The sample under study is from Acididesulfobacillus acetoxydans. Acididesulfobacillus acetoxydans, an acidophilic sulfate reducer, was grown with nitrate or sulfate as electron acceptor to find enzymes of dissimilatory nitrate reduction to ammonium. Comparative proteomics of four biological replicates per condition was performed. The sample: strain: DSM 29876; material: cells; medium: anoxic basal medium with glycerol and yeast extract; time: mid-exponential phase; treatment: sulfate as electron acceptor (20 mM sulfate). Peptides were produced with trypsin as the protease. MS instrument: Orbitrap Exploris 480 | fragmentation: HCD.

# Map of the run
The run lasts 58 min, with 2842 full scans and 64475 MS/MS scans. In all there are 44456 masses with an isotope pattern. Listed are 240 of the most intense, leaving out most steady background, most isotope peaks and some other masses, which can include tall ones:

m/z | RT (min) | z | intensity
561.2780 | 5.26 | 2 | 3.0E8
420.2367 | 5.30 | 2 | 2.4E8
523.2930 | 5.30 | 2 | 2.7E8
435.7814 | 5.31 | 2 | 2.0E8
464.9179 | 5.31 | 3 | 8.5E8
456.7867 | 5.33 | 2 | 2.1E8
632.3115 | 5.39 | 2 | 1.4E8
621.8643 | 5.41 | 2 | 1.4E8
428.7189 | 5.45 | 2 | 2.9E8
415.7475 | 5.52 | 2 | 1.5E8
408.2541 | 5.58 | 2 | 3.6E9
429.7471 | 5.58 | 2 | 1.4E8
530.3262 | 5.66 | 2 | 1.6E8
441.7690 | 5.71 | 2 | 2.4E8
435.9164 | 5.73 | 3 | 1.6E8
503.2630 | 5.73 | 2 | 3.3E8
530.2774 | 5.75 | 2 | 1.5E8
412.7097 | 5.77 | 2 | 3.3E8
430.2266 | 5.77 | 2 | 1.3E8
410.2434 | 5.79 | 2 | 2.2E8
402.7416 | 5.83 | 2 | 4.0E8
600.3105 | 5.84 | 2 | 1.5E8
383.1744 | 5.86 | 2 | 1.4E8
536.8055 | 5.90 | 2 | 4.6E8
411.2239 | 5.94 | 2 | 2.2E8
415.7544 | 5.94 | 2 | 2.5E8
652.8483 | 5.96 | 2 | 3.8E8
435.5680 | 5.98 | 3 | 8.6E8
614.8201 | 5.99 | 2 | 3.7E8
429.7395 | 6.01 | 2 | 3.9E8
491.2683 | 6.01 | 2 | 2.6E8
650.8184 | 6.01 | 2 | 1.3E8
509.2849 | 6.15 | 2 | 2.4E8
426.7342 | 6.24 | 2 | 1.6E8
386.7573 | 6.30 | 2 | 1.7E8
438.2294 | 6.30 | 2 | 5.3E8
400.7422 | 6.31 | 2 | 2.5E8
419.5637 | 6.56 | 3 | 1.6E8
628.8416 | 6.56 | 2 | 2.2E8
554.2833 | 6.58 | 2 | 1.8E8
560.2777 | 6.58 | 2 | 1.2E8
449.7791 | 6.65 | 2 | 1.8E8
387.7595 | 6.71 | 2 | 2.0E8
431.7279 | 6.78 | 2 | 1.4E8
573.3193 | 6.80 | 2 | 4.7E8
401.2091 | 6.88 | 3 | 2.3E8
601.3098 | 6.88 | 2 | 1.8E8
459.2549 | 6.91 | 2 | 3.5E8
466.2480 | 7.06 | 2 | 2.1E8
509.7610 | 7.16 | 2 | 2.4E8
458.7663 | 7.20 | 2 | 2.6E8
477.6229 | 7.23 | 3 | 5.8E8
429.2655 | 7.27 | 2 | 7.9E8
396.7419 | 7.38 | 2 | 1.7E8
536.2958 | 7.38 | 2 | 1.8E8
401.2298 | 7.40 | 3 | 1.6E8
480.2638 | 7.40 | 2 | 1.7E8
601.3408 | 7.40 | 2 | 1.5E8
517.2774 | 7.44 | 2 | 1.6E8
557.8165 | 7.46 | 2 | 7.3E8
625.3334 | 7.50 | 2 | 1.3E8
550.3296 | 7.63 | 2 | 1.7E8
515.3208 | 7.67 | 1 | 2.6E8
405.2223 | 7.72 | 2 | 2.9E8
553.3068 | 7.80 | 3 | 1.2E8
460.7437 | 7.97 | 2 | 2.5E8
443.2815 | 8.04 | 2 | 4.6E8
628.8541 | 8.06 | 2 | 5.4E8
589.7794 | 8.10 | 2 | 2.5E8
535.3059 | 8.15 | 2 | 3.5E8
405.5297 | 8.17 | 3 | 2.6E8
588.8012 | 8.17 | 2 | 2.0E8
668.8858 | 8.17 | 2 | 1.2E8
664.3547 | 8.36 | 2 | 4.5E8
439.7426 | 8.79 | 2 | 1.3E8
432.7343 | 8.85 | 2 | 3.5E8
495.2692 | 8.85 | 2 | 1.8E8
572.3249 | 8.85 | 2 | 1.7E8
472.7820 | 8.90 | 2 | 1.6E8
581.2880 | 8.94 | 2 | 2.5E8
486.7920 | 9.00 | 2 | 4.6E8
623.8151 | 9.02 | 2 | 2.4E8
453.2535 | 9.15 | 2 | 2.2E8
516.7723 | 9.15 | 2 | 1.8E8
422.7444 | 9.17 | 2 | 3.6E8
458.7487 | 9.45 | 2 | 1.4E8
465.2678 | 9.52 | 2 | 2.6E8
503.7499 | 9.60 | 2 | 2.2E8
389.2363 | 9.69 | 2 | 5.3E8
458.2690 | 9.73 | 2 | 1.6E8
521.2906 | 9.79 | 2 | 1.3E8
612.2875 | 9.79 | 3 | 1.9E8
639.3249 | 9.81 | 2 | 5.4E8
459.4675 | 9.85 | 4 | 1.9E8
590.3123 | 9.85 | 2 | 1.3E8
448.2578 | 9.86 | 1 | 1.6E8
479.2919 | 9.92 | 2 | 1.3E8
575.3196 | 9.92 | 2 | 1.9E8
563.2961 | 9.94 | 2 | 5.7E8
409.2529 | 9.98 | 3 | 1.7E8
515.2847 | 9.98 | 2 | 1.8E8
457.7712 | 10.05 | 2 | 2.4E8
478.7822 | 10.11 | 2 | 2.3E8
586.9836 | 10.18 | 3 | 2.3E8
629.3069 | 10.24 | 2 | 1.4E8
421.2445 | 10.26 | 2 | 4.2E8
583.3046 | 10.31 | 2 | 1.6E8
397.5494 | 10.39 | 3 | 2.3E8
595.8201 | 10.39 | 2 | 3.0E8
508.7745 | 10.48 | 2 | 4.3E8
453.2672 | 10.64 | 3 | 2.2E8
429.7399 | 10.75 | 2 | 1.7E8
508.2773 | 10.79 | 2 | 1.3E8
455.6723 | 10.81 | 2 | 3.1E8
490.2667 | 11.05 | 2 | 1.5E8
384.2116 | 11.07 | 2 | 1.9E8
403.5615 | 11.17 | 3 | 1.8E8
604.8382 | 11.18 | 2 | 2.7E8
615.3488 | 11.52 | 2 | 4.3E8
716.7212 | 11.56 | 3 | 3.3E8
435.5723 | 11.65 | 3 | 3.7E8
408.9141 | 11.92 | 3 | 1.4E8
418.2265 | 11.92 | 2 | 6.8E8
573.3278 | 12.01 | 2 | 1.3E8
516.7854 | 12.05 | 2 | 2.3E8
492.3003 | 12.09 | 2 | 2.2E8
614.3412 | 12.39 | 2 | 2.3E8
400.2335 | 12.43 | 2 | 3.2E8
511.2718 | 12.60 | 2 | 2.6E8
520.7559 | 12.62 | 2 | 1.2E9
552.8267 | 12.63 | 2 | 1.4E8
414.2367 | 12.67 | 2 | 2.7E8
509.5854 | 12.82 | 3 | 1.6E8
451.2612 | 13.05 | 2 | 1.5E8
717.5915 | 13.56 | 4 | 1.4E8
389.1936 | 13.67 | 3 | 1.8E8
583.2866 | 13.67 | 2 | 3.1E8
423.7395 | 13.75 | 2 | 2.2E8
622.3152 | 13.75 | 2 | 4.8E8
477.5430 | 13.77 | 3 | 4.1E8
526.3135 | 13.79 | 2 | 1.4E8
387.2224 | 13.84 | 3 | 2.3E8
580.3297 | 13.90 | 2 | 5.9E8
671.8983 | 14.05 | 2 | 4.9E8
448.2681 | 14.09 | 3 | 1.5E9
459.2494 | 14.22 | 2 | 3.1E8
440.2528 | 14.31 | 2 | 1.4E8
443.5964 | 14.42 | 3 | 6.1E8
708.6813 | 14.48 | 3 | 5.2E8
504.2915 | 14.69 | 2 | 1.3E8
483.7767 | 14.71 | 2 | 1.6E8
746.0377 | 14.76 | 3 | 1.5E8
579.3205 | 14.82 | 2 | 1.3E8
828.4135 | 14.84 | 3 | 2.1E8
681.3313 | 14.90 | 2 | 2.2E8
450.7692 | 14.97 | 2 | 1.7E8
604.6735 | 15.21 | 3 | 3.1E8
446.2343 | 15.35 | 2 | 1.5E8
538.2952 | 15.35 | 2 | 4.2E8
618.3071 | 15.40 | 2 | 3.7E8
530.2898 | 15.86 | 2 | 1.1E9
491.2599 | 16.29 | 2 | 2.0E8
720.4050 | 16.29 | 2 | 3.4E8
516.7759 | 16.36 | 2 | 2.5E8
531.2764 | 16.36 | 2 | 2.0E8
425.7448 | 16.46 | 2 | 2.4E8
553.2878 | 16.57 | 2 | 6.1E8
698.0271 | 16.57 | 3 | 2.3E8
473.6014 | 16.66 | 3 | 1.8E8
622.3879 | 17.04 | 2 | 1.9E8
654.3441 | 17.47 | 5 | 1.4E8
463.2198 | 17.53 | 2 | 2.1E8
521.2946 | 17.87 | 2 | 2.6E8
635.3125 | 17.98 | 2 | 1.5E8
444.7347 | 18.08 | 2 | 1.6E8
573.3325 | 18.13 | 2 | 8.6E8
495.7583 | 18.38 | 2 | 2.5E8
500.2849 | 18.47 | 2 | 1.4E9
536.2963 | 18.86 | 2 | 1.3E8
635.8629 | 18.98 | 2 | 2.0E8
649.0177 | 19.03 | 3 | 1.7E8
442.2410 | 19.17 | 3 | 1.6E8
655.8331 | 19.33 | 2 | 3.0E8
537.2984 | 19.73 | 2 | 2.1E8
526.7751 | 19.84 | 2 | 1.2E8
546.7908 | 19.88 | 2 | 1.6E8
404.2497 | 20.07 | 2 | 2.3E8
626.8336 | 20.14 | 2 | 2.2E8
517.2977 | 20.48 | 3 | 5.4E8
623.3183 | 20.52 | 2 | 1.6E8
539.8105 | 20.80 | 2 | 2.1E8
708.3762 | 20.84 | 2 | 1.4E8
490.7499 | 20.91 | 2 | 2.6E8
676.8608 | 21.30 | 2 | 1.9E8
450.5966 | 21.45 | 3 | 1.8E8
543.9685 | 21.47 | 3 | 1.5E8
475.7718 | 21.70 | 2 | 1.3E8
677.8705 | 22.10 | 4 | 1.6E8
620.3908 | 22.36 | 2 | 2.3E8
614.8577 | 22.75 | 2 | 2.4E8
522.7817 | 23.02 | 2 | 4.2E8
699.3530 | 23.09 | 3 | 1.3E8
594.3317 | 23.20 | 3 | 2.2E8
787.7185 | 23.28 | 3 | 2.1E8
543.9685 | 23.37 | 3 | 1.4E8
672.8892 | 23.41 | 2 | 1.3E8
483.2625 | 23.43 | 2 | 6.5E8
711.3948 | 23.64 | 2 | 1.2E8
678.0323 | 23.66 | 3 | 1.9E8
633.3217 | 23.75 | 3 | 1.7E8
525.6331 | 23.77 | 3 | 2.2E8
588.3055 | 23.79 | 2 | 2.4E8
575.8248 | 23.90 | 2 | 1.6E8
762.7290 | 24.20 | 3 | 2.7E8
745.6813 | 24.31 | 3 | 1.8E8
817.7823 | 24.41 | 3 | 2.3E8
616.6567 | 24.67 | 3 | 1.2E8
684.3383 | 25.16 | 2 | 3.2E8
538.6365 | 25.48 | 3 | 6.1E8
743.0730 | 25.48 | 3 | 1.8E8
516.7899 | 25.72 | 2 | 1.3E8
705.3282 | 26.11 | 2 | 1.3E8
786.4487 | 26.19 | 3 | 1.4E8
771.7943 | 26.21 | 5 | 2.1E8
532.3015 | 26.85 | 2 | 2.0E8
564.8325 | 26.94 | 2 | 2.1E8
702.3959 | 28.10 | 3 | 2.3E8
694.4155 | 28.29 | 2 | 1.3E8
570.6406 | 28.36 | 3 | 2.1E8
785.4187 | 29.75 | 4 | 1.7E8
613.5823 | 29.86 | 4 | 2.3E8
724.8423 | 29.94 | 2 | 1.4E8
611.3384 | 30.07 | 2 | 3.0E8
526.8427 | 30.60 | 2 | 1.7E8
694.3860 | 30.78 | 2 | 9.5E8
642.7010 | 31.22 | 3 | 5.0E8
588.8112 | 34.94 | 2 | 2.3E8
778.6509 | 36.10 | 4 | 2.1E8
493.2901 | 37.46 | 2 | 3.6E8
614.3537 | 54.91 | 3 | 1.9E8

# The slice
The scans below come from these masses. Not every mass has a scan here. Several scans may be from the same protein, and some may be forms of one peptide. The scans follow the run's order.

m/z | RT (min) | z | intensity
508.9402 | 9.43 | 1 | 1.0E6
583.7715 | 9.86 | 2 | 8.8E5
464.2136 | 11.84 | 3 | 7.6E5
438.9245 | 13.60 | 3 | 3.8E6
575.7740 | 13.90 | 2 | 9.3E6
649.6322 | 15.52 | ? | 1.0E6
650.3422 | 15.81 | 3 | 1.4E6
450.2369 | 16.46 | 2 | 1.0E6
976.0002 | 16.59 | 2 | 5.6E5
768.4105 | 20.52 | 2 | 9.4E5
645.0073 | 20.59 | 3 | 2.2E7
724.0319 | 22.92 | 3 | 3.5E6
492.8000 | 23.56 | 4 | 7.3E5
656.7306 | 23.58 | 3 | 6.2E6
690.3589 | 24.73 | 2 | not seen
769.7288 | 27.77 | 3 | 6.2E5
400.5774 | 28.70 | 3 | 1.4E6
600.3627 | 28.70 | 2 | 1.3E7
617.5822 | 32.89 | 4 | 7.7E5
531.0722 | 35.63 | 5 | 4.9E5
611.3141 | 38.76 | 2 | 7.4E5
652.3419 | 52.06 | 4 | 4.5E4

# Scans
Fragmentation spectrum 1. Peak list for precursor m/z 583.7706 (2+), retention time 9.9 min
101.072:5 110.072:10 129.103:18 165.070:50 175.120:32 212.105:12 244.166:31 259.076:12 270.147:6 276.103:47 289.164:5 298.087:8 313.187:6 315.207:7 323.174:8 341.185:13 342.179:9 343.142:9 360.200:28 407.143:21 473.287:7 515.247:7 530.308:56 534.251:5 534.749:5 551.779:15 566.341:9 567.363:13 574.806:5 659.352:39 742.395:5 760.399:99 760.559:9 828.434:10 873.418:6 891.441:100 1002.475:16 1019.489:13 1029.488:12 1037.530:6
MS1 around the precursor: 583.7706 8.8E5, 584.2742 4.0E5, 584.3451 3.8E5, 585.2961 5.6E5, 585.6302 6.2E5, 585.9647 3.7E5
Matched peaks: 175.12 y1 +R, 289.16 y2 +N, 360.20 y3 +A, 473.29 y4 +I, 530.31 y5 +G, 659.35 y6 +E, 760.40 y7 +T, 891.44 y8 +M, 276.10 b2 +M(ox)Q, 407.14 b3 +M, 742.40 y7-H2O, 1002.48 y9-NH3, 212.11 b2-CH4SO, 259.08 b2-NH3, 101.07 Imm-Q
Sequences that fit: {"M(ox)QMTEGIANR": "secure, 99%"}
Source protein: Methyl-accepting chemotaxis protein (MCP) signalling domain (DEACI_0168, A0A8S0Y064)

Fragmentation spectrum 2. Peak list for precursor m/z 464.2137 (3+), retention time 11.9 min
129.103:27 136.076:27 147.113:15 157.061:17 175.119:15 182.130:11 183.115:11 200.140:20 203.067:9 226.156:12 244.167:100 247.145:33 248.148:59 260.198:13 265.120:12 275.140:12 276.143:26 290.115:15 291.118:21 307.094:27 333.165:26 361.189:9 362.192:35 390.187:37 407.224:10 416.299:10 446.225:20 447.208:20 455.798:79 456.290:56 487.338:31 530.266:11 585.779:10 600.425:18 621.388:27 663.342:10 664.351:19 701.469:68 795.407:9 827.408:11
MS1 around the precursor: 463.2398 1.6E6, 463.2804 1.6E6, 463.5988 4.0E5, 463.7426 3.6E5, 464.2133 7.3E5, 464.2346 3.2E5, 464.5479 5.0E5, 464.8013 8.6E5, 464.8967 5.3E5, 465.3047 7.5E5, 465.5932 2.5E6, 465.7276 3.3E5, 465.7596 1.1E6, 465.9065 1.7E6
Matched peaks: 147.11 y1 +K, 244.17 y2 +P, 407.22 y3 +Y, 795.41 y6 +MKE, 530.27 y8++ +YT, 203.07 b2 +SD, 129.10 y1-H2O, 226.16 y2-H2O, 585.78 y9-H2O++, 136.08 Imm-Y
Sequences that fit: {"SDEYTMKEYPK": "secure, 99%"}
Source protein: EXLDI protein (DEACI_1024, A0A8S0WWL7)
Likely interfering peptide: QVTLAIKR, 2+, precursor 464.80. Ions: 175.12 y1, 416.30 y3, 487.34 y4, 600.43 y5, 701.47 y6

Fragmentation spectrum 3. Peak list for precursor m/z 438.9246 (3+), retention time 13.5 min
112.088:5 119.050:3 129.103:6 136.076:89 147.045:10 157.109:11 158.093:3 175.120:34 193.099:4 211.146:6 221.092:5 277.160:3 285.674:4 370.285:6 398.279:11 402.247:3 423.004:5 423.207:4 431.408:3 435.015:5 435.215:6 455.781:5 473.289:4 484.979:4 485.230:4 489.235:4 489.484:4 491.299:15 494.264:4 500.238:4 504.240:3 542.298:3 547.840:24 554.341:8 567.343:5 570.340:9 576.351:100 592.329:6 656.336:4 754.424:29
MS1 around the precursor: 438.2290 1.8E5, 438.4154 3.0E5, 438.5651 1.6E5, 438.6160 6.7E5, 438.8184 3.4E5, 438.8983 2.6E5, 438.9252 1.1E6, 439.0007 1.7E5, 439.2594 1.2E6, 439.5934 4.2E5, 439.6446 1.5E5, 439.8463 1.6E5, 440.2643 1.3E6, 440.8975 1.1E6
Matched peaks: none made
Sequences that fit: no confident match

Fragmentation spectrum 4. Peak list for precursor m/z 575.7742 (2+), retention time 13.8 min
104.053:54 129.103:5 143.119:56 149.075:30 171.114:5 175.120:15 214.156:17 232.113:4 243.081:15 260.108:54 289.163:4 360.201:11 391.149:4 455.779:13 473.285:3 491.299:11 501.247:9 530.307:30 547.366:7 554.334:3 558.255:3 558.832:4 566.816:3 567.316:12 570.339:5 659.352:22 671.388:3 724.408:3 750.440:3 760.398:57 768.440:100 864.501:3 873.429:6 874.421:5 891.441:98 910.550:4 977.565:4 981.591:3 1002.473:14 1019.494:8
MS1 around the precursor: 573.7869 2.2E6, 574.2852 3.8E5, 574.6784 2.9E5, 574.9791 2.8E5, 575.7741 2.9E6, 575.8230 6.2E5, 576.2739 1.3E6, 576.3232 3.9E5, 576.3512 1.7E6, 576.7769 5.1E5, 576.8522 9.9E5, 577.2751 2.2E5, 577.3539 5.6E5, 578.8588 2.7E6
Against scan 1, the neutral mass is about 15.99 Da lighter. Recurring here: that scan's y1, y2, y3, y4, y5, y6, y7 and y8. Moved by the same mass: scan 1's b2 to 260.11, b3 to 391.15.
Matched peaks: 175.12 y1 +R, 289.16 y2 +N, 360.20 y3 +A, 473.29 y4 +I, 530.31 y5 +G, 659.35 y6 +E, 760.40 y7 +T, 891.44 y8 +M, 1019.49 y9 +Q, 260.11 b2 +MQ, 391.15 b3 +M, 873.43 y8-H2O, 874.42 y8-NH3, 1002.47 y9-NH3, 501.25 y9-H2O++, 243.08 b2-NH3, 232.11 a2, 143.12 GI-CO internal, 171.11 GI internal, 104.05 Imm-M
Sequences that fit: {"MQMTEGIANR": "secure, 99%"}
Source protein: Methyl-accepting chemotaxis protein (MCP) signalling domain (DEACI_0168, A0A8S0Y064)

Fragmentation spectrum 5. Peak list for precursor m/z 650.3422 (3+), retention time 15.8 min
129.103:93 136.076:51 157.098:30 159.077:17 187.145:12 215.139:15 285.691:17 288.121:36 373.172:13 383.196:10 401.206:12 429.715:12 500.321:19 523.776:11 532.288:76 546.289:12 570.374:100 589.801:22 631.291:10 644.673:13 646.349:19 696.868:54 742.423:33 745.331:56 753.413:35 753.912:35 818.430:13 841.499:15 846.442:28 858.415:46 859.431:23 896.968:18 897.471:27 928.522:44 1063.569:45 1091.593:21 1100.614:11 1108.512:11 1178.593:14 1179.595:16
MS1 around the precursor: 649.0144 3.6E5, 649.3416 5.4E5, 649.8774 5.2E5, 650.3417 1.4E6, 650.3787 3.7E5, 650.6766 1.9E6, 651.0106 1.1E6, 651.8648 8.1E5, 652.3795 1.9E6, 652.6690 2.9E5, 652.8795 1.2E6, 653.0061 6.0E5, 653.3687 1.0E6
Matched peaks: 570.37 y5, 285.69 y5++, 742.42 y7 +GD, 841.50 y8 +V, 928.52 y9 +S, 1091.59 y10 +Y, 546.29 y10++, 631.29 b5, 745.33 b6 +N, 373.17 b6++, 858.42 b7 +I, 429.72 b7++, 1108.51 b9 +YS, 136.08 Imm-Y
Sequences that fit: {"M(ox)RPTENIYSVGDPGKIR": "uncertain, 40%", "GVTGEITIDPNTHNPQKK": "outside chance, 30%"}
Source protein: GDP-6-deoxy-D-mannose reductase (DEACI_0201, A0A8S0Y1K7), if the peptide is right

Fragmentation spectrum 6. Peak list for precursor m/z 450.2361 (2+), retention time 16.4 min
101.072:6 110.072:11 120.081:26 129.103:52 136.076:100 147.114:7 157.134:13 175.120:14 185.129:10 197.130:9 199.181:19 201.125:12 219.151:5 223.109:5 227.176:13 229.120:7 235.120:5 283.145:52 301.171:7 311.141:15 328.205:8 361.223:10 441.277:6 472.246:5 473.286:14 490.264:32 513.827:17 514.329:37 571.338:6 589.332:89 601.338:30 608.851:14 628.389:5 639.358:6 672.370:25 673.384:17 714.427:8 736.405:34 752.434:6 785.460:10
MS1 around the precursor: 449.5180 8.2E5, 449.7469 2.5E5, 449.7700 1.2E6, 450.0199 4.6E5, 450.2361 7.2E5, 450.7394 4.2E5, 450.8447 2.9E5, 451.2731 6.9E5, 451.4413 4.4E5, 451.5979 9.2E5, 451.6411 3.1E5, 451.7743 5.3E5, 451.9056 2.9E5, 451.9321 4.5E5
Matched peaks: 175.12 y1 +R, 361.22 y3 +SV, 490.26 y4 +E, 589.33 y5 +V, 736.41 y6 +F, 311.14 b2 +YF, 283.15 a2, 201.13 VE-CO internal, 229.12 VE internal, 120.08 Imm-F, 136.08 Imm-Y
Sequences that fit: {"YFVESVR": "secure, 99%"}
Source protein: Yabg protease sporulation-specific peptidase u57 bh0058 ortholog spore family b.subtilis (DEACI_0516, A0A8S0WE57)

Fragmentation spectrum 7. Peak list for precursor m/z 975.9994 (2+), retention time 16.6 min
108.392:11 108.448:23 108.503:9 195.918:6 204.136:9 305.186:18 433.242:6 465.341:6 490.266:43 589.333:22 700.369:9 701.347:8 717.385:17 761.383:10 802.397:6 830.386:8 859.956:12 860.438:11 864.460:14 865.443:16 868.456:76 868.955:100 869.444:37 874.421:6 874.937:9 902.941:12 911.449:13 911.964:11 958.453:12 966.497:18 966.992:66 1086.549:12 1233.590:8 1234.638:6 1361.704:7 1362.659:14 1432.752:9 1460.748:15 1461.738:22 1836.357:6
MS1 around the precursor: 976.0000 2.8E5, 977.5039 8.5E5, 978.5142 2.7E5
Matched peaks: none made
Sequences that fit: not identified

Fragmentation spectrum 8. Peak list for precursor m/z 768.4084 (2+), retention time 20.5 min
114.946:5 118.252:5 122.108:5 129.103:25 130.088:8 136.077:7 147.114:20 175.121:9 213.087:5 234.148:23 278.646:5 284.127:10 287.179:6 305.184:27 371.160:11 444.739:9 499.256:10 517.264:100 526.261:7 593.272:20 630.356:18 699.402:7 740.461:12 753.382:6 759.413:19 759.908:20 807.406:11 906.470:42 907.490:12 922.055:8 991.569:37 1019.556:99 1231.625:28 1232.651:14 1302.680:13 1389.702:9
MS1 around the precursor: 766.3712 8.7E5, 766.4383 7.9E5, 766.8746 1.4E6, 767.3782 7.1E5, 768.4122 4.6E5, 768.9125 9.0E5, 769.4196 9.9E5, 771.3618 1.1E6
Matched peaks: 147.11 y1 +K, 234.15 y2 +S, 305.18 y3 +A, 517.26 y5 +PD, 630.36 y6 +I, 593.27 b5, 807.41 b7 +LT, 906.47 b8 +V, 1019.56 b9 +I, 1231.63 b11 +PD, 1302.68 b12 +A, 1389.70 b13 +S, 129.10 y1-H2O, 130.09 y1-NH3, 287.18 y3-H2O, 499.26 y5-H2O, 444.74 b8-H2O++, 991.57 a9, 759.41 precursor-H2O++, 759.91 precursor-NH3++, 213.09 PD internal, 284.13 PDA internal, 371.16 PDAS internal, 136.08 Imm-Y
Sequences that fit: {"RTYGDLTVIPDASK": "secure, 99%"}
Source protein: GDP-6-deoxy-D-mannose reductase (DEACI_0201, A0A8S0Y1K7)

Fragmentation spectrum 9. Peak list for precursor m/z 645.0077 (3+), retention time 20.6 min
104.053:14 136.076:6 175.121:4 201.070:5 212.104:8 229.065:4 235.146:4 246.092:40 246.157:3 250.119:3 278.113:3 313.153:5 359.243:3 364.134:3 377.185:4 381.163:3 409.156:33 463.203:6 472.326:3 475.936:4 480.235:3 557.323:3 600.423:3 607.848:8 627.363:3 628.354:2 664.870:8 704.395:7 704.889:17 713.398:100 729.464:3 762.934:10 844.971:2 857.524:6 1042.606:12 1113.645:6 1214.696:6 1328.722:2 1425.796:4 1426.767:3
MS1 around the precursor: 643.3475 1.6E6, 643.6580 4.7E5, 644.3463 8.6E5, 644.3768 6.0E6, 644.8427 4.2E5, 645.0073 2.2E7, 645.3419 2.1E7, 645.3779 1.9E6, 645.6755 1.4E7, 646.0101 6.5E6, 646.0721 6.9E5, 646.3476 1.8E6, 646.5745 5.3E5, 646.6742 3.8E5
Matched peaks: 175.12 y1 +R, 246.16 y2 +A, 359.24 y3 +I, 472.33 y4 +L, 1425.80 y13, 704.40 y13-H2O++, 704.89 y13-NH3++, 212.10 b2-CH4SO, 104.05 Imm-M
Sequences that fit: {"M(ox)QMTEGIANRIAELIAR": "uncertain, 45%", "MQM(ox)TEGIANRIAELIAR": "uncertain, 40%"}
Localization is not certain.
Source protein: Methyl-accepting chemotaxis protein (MCP) signalling domain (DEACI_0168, A0A8S0Y064)

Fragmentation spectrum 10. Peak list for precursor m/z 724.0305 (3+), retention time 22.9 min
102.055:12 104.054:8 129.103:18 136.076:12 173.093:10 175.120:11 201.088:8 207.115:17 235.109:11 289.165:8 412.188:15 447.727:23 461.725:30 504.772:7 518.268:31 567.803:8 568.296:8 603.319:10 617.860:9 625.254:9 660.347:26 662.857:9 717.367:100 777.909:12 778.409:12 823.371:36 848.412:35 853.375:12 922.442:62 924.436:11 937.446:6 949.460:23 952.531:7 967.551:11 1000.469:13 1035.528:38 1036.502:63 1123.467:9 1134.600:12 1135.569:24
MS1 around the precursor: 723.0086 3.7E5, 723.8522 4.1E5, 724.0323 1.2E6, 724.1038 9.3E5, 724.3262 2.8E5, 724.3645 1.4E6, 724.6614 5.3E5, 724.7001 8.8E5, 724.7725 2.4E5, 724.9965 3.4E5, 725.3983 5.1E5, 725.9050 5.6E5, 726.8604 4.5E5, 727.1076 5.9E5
Matched peaks: 175.12 y1 +R, 289.17 y2 +N, 603.32 y5 +SQV, 660.35 y6 +G, 717.37 y7 +G, 848.41 y8 +M, 949.46 y9 +T, 1036.50 y10 +S, 1135.57 y11 +V, 823.37 b9, 412.19 b9++, 922.44 b10 +V, 461.73 b10++, 1035.53 b11 +L, 518.27 b11++, 1134.60 b12 +V, 567.80 b12++, 104.05 Imm-M
Sequences that fit: {"TGAGHGVDQVLVSTMGGSQVNR": "secure, 99%"}
Source protein: Non-specific lipid-transfer protein (DEACI_1605, A0A8S0WFD8)

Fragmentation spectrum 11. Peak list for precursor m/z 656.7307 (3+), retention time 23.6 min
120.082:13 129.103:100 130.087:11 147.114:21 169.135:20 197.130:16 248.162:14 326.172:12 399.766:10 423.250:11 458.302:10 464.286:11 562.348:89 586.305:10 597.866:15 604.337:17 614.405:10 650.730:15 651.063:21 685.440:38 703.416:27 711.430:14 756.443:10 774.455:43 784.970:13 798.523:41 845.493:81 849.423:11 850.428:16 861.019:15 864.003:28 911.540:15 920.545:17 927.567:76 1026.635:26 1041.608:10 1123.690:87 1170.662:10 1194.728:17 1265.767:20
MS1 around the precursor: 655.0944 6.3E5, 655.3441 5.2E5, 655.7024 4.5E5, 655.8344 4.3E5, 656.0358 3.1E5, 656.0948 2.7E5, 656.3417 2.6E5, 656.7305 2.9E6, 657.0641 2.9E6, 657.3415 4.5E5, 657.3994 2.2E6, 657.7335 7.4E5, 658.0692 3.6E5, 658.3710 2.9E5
Matched peaks: 147.11 y1 +K, 248.16 y2 +T, 458.30 y4 +PI, 614.41 y5 +R, 685.44 y6 +A, 798.52 y7 +I, 399.77 y7++, 927.57 y8 +E, 464.29 y8++, 1026.64 y9 +V, 1123.69 y10 +P, 562.35 y10++, 1194.73 y11 +A, 597.87 y11++, 1265.77 y12 +A, 711.43 y14++ +GV, 784.97 y15++ +F, 864.00 y17++ +GT, 920.55 y18++ +I, 703.42 b7, 774.46 b8 +A, 845.49 b9 +A, 423.25 b9++, 1041.61 b11 +PV, 1170.66 b12 +E, 861.02 b17++, 911.54 b18++ +T, 129.10 y1-H2O, 130.09 y1-NH3, 756.44 b8-H2O, 650.73 precursor-H2O+++, 651.06 precursor-NH3+++, 169.14 PV-CO internal, 197.13 PV internal, 326.17 PVE internal, 120.08 Imm-F
Sequences that fit: {"KIGTFGVAAPVEIARPITK": "secure, 99%"}
Source protein: Methyl-accepting chemotaxis protein (MCP) signalling domain (DEACI_0168, A0A8S0Y064)

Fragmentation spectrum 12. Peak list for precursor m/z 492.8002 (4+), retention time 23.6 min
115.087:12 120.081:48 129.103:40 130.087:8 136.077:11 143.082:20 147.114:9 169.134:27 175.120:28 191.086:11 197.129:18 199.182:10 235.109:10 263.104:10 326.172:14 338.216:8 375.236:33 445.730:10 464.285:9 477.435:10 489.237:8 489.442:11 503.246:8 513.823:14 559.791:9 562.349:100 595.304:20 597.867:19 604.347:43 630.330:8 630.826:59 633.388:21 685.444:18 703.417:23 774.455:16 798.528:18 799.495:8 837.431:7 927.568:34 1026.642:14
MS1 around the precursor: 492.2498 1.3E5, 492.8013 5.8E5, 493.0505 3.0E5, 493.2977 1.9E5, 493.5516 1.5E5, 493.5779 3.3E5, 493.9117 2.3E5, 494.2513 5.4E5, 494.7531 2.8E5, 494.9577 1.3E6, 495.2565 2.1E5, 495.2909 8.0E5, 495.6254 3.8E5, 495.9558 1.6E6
The same neutral mass as scan 11, at another charge and at about the same time. Recurring here: scan 11's y1, y6, y7, y8, y8++, y9, y10++ and y11++.
Matched peaks: 147.11 y1 +K, 685.44 y6, 798.53 y7 +I, 927.57 y8 +E, 464.29 y8++, 1026.64 y9 +V, 513.82 y9++, 562.35 y10++ +P, 375.24 y10+++, 597.87 y11++ +A, 633.39 y12++ +A, 604.35 b6, 703.42 b7 +V, 774.46 b8 +A, 129.10 y1-H2O, 130.09 y1-NH3, 115.09 AA-CO internal, 143.08 AA internal, 169.13 PV-CO internal, 197.13 PV internal, 326.17 PVE internal, 120.08 Imm-F
Sequences that fit: {"KIGTFGVAAPVEIARPITK": "secure, 99%"}
Source protein: Methyl-accepting chemotaxis protein (MCP) signalling domain (DEACI_0168, A0A8S0Y064)

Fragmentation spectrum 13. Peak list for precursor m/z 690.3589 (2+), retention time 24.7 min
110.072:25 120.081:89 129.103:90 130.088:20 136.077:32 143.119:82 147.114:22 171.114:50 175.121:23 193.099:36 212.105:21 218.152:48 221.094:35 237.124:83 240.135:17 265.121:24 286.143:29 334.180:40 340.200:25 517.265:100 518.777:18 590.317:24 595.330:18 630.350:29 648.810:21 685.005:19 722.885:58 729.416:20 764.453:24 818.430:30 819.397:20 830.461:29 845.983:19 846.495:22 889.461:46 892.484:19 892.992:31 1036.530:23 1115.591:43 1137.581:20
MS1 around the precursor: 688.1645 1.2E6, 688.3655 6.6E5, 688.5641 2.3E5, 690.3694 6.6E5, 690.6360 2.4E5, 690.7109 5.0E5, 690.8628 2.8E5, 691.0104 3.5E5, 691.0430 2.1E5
Compared with scan 8, this peptide measures about 156.10 Da lighter. Recurring here: scan 8's y1, y5 and y6.
Matched peaks: 147.11 y1 +K, 517.27 y5, 630.35 y6 +I, 729.42 y7 +V, 830.46 y8 +T, 1115.59 y11 +GDL, 265.12 b2 +TY, 129.10 y1-H2O, 130.09 y1-NH3, 237.12 a2, 286.14 GDL internal, 136.08 Imm-Y
Sequences that fit: {"TYGDLTVIPDASK": "secure, 99%"}
Source protein: GDP-6-deoxy-D-mannose reductase (DEACI_0201, A0A8S0Y1K7)

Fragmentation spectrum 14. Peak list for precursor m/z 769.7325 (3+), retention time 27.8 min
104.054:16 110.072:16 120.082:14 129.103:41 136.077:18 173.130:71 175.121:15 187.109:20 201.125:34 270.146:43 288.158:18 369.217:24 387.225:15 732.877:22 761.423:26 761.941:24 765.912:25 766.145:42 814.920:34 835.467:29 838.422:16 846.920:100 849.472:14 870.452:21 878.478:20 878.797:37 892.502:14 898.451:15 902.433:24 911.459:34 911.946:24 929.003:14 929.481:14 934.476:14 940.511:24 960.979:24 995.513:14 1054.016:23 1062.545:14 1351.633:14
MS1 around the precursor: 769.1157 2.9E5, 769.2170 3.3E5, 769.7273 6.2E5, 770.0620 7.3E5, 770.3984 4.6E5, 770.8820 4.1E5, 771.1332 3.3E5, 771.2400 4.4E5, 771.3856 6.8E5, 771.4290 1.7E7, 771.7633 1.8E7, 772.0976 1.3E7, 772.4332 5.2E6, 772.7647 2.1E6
Matched peaks: 175.12 y1 +R, 934.48 y8, 1062.55 y9 +Q, 1351.63 y12 +GTM, 732.88 y13++ +L, 846.92 y15++ +PM, 911.46 y16++ +E, 960.98 y17++ +V, 1054.02 y19++ +SV, 201.13 b2 +SL, 288.16 b3 +S, 387.23 b4 +V, 814.92 y15-CH4SO++, 838.42 y15-NH3++, 902.43 y16-H2O++, 270.15 b3-H2O, 369.22 b4-H2O, 995.51 b10-H2O, 173.13 a2, 187.11 SV internal, 104.05 Imm-M
Sequences that fit: {"SLSVVEPMLGTMQVDKQAM(ox)AR": "probable, 90%"}
Source protein: Argininosuccinate lyase (argH, A0A8S0WM05)

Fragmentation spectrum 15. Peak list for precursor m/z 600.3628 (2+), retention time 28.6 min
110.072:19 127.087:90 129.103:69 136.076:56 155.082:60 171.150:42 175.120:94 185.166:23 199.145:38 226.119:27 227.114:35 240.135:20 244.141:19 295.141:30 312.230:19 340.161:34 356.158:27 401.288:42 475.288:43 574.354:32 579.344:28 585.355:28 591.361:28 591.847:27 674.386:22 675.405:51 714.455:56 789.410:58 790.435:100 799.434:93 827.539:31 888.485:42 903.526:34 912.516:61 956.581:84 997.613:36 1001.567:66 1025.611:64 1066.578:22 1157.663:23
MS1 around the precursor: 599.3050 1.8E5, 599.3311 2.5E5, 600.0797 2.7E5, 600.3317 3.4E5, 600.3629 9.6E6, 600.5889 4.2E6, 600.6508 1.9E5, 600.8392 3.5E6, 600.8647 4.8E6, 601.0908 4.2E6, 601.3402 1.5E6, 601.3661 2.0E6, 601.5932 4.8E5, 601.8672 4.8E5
Matched peaks: 175.12 y1 +R, 401.29 y3 +LL, 714.46 y6 +LAE, 827.54 y7 +I, 956.58 y8 +E, 244.14 b2 +SR, 799.43 b7, 912.52 b8 +L, 1025.61 b9 +L, 227.11 b2-NH3, 356.16 b3-NH3, 997.61 a9, 591.36 precursor-H2O++, 591.85 precursor-NH3++
Sequences that fit: {"SREILAELLR": "secure, 99%"}
Source protein: Argininosuccinate lyase (argH, A0A8S0WM05)
Likely interfering peptide: GPANPEVKEKVLAYLDTVEKAK, 4+, precursor 600.59. Ions: 155.08 b2, 226.12 b3, 340.16 b4, 475.29 y4, 574.35 y5, 675.41 y6, 790.44 y7, 1066.58 y9

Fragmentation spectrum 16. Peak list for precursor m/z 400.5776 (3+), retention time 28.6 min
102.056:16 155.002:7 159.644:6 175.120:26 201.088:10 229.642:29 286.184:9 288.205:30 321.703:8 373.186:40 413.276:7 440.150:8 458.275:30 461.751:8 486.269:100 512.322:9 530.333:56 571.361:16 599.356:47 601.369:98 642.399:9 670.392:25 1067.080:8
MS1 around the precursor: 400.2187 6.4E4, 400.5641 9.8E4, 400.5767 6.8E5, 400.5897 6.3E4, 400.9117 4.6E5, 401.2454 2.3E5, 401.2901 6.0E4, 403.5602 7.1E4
Matched peaks: 175.12 y1 +R, 288.21 y2 +L, 530.33 y4 +EL, 601.37 y5 +A, 373.19 b3 +SRE, 486.27 b4 +I, 599.36 b5 +L, 670.39 b6 +A, 512.32 y4-H2O, 458.28 a4, 571.36 a5, 642.40 a6, 201.09 AE internal, 102.06 Imm-E
Sequences that fit: {"SREILAELLR": "secure, 99%"}
Source protein: Argininosuccinate lyase (argH, A0A8S0WM05)

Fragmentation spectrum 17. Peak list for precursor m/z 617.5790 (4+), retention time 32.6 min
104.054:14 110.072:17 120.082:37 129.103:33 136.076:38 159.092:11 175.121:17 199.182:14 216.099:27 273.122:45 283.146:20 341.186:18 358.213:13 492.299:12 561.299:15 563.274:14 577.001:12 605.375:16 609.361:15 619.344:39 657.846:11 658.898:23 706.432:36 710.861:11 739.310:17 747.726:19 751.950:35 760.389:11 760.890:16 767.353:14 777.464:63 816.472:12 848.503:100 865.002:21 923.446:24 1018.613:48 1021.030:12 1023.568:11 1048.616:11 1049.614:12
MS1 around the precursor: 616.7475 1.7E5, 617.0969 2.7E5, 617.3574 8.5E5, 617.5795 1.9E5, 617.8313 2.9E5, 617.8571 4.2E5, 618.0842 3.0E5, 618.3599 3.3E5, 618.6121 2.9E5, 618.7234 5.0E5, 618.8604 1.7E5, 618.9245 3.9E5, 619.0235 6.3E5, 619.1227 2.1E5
Matched peaks: 175.12 y1 +R, 609.36 y10++, 658.90 y11++ +V, 751.95 y13++ +SV, 816.47 y14++ +E, 865.00 y15++ +P, 577.00 y15+++, 739.31 b7, 110.07 Imm-H, 136.08 Imm-Y
Sequences that fit: {"HSGDLNDPESVVSKLLNRYPAR": "probable, 90%"}
Source protein: 4Fe-4S ferredoxin-type, iron-sulphur binding domain protein (DEACI_1012, A0A8S0W772)
Likely interfering peptide: TNGLAATLAFVR, 2+, precursor 617.36. Ions: 216.10 b2, 273.12 b3, 492.30 y4, 706.43 y6, 777.46 y7, 848.50 y8, 1018.61 y10

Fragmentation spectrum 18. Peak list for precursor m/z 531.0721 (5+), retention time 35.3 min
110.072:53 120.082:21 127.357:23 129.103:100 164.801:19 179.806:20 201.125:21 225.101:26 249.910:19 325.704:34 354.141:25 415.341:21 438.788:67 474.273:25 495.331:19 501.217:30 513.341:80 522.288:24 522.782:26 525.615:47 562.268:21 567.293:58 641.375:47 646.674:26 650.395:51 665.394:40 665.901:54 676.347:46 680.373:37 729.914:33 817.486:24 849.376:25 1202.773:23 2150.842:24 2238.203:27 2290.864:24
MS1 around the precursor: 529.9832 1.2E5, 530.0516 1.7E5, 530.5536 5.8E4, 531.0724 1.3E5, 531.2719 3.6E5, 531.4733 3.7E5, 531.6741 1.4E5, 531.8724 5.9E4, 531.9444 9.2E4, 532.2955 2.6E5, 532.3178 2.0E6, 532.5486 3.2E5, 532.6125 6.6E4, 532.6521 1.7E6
Matched peaks: none made
Sequences that fit: no confident match

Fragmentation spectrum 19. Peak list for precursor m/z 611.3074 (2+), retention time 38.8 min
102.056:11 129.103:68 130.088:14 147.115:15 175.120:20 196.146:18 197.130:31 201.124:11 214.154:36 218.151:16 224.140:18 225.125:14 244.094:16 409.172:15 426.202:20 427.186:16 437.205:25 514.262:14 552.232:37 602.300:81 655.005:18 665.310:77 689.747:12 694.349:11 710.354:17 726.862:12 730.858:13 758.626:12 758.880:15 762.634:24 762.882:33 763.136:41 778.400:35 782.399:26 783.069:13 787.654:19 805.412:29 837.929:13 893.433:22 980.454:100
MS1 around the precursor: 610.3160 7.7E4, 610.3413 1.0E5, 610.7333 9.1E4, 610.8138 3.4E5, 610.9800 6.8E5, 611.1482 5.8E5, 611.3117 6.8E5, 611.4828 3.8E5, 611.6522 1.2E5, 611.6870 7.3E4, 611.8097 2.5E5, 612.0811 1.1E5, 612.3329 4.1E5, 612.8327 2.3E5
Matched peaks: 175.12 y1 +R, 437.21 y3 +MM, 552.23 y4 +D, 665.31 y5 +L, 778.40 y6 +I, 893.43 y7 +D, 980.45 y8 +S, 224.14 b2-H2O, 225.13 b2-NH3, 426.20 b4-H2O, 427.19 b4-NH3, 214.15 a2, 602.30 precursor-H2O++, 201.12 LS internal
Sequences that fit: {"QLSDILDMMR": "secure, 99%"}
Source protein: GDP-6-deoxy-D-mannose reductase (DEACI_0201, A0A8S0Y1K7)

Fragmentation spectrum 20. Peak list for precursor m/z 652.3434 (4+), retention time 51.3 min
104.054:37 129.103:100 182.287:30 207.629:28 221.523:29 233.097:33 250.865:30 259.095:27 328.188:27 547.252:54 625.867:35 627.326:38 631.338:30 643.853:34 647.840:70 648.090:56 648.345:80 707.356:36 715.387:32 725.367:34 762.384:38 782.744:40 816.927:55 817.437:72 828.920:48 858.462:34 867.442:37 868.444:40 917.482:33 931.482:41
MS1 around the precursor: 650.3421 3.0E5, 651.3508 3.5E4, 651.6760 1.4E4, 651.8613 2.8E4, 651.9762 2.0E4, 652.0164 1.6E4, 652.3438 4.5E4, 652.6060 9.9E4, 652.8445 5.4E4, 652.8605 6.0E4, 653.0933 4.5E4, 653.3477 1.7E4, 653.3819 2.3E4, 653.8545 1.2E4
Matched peaks: none made
Sequences that fit: unknown

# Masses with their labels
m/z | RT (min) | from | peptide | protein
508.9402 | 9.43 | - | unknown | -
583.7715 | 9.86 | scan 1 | M(ox)QMTEGIANR | Methyl-accepting chemotaxis protein (MCP) signalling domain (A0A8S0Y064)
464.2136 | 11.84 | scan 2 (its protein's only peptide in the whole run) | SDEYTMKEYPK | EXLDI protein (A0A8S0WWL7) (rests on one peptide)
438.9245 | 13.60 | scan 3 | unknown | -
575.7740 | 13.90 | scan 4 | MQMTEGIANR | Methyl-accepting chemotaxis protein (MCP) signalling domain (A0A8S0Y064)
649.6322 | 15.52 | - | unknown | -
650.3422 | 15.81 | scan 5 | M(ox)RPTENIYSVGDPGKIR (only a guess) | GDP-6-deoxy-D-mannose reductase (A0A8S0Y1K7), if the peptide is right
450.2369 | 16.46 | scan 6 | YFVESVR | Yabg protease sporulation-specific peptidase u57 bh0058 ortholog spore family b.subtilis (A0A8S0WE57)
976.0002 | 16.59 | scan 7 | unknown | -
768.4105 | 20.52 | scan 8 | RTYGDLTVIPDASK | GDP-6-deoxy-D-mannose reductase (A0A8S0Y1K7)
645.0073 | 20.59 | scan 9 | M(ox)QMTEGIANRIAELIAR (site uncertain) | Methyl-accepting chemotaxis protein (MCP) signalling domain (A0A8S0Y064)
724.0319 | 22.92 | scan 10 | TGAGHGVDQVLVSTMGGSQVNR | Non-specific lipid-transfer protein (A0A8S0WFD8)
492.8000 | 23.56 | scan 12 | KIGTFGVAAPVEIARPITK | Methyl-accepting chemotaxis protein (MCP) signalling domain (A0A8S0Y064)
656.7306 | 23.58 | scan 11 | KIGTFGVAAPVEIARPITK | Methyl-accepting chemotaxis protein (MCP) signalling domain (A0A8S0Y064)
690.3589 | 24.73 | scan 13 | TYGDLTVIPDASK | GDP-6-deoxy-D-mannose reductase (A0A8S0Y1K7)
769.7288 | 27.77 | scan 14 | SLSVVEPMLGTMQVDKQAM(ox)AR | argH
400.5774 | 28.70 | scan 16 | SREILAELLR | argH
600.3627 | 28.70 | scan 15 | SREILAELLR | argH
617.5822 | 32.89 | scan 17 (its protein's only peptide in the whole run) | HSGDLNDPESVVSKLLNRYPAR | 4Fe-4S ferredoxin-type, iron-sulphur binding domain protein (A0A8S0W772) (rests on one peptide)
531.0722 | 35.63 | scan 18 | unknown | -
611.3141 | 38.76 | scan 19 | QLSDILDMMR | GDP-6-deoxy-D-mannose reductase (A0A8S0Y1K7)
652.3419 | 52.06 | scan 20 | unknown | -

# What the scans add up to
- Scans 1, 4, 9, 11 and 12: 3 peptides of Methyl-accepting chemotaxis protein (MCP) signalling domain (DEACI_0168, A0A8S0Y064). These scans cover residues 1-17 and 87-105 of its 285 residues.
- Scans 8, 13 and 19: 3 peptides of GDP-6-deoxy-D-mannose reductase (DEACI_0201, A0A8S0Y1K7). These scans cover residues 324-347 of its 397 residues. Scan 5 may belong here too.
- Scans 14, 15 and 16: 2 peptides of Argininosuccinate lyase (argH, A0A8S0WM05). These scans cover residues 337-357 and 451-460 of its 460 residues.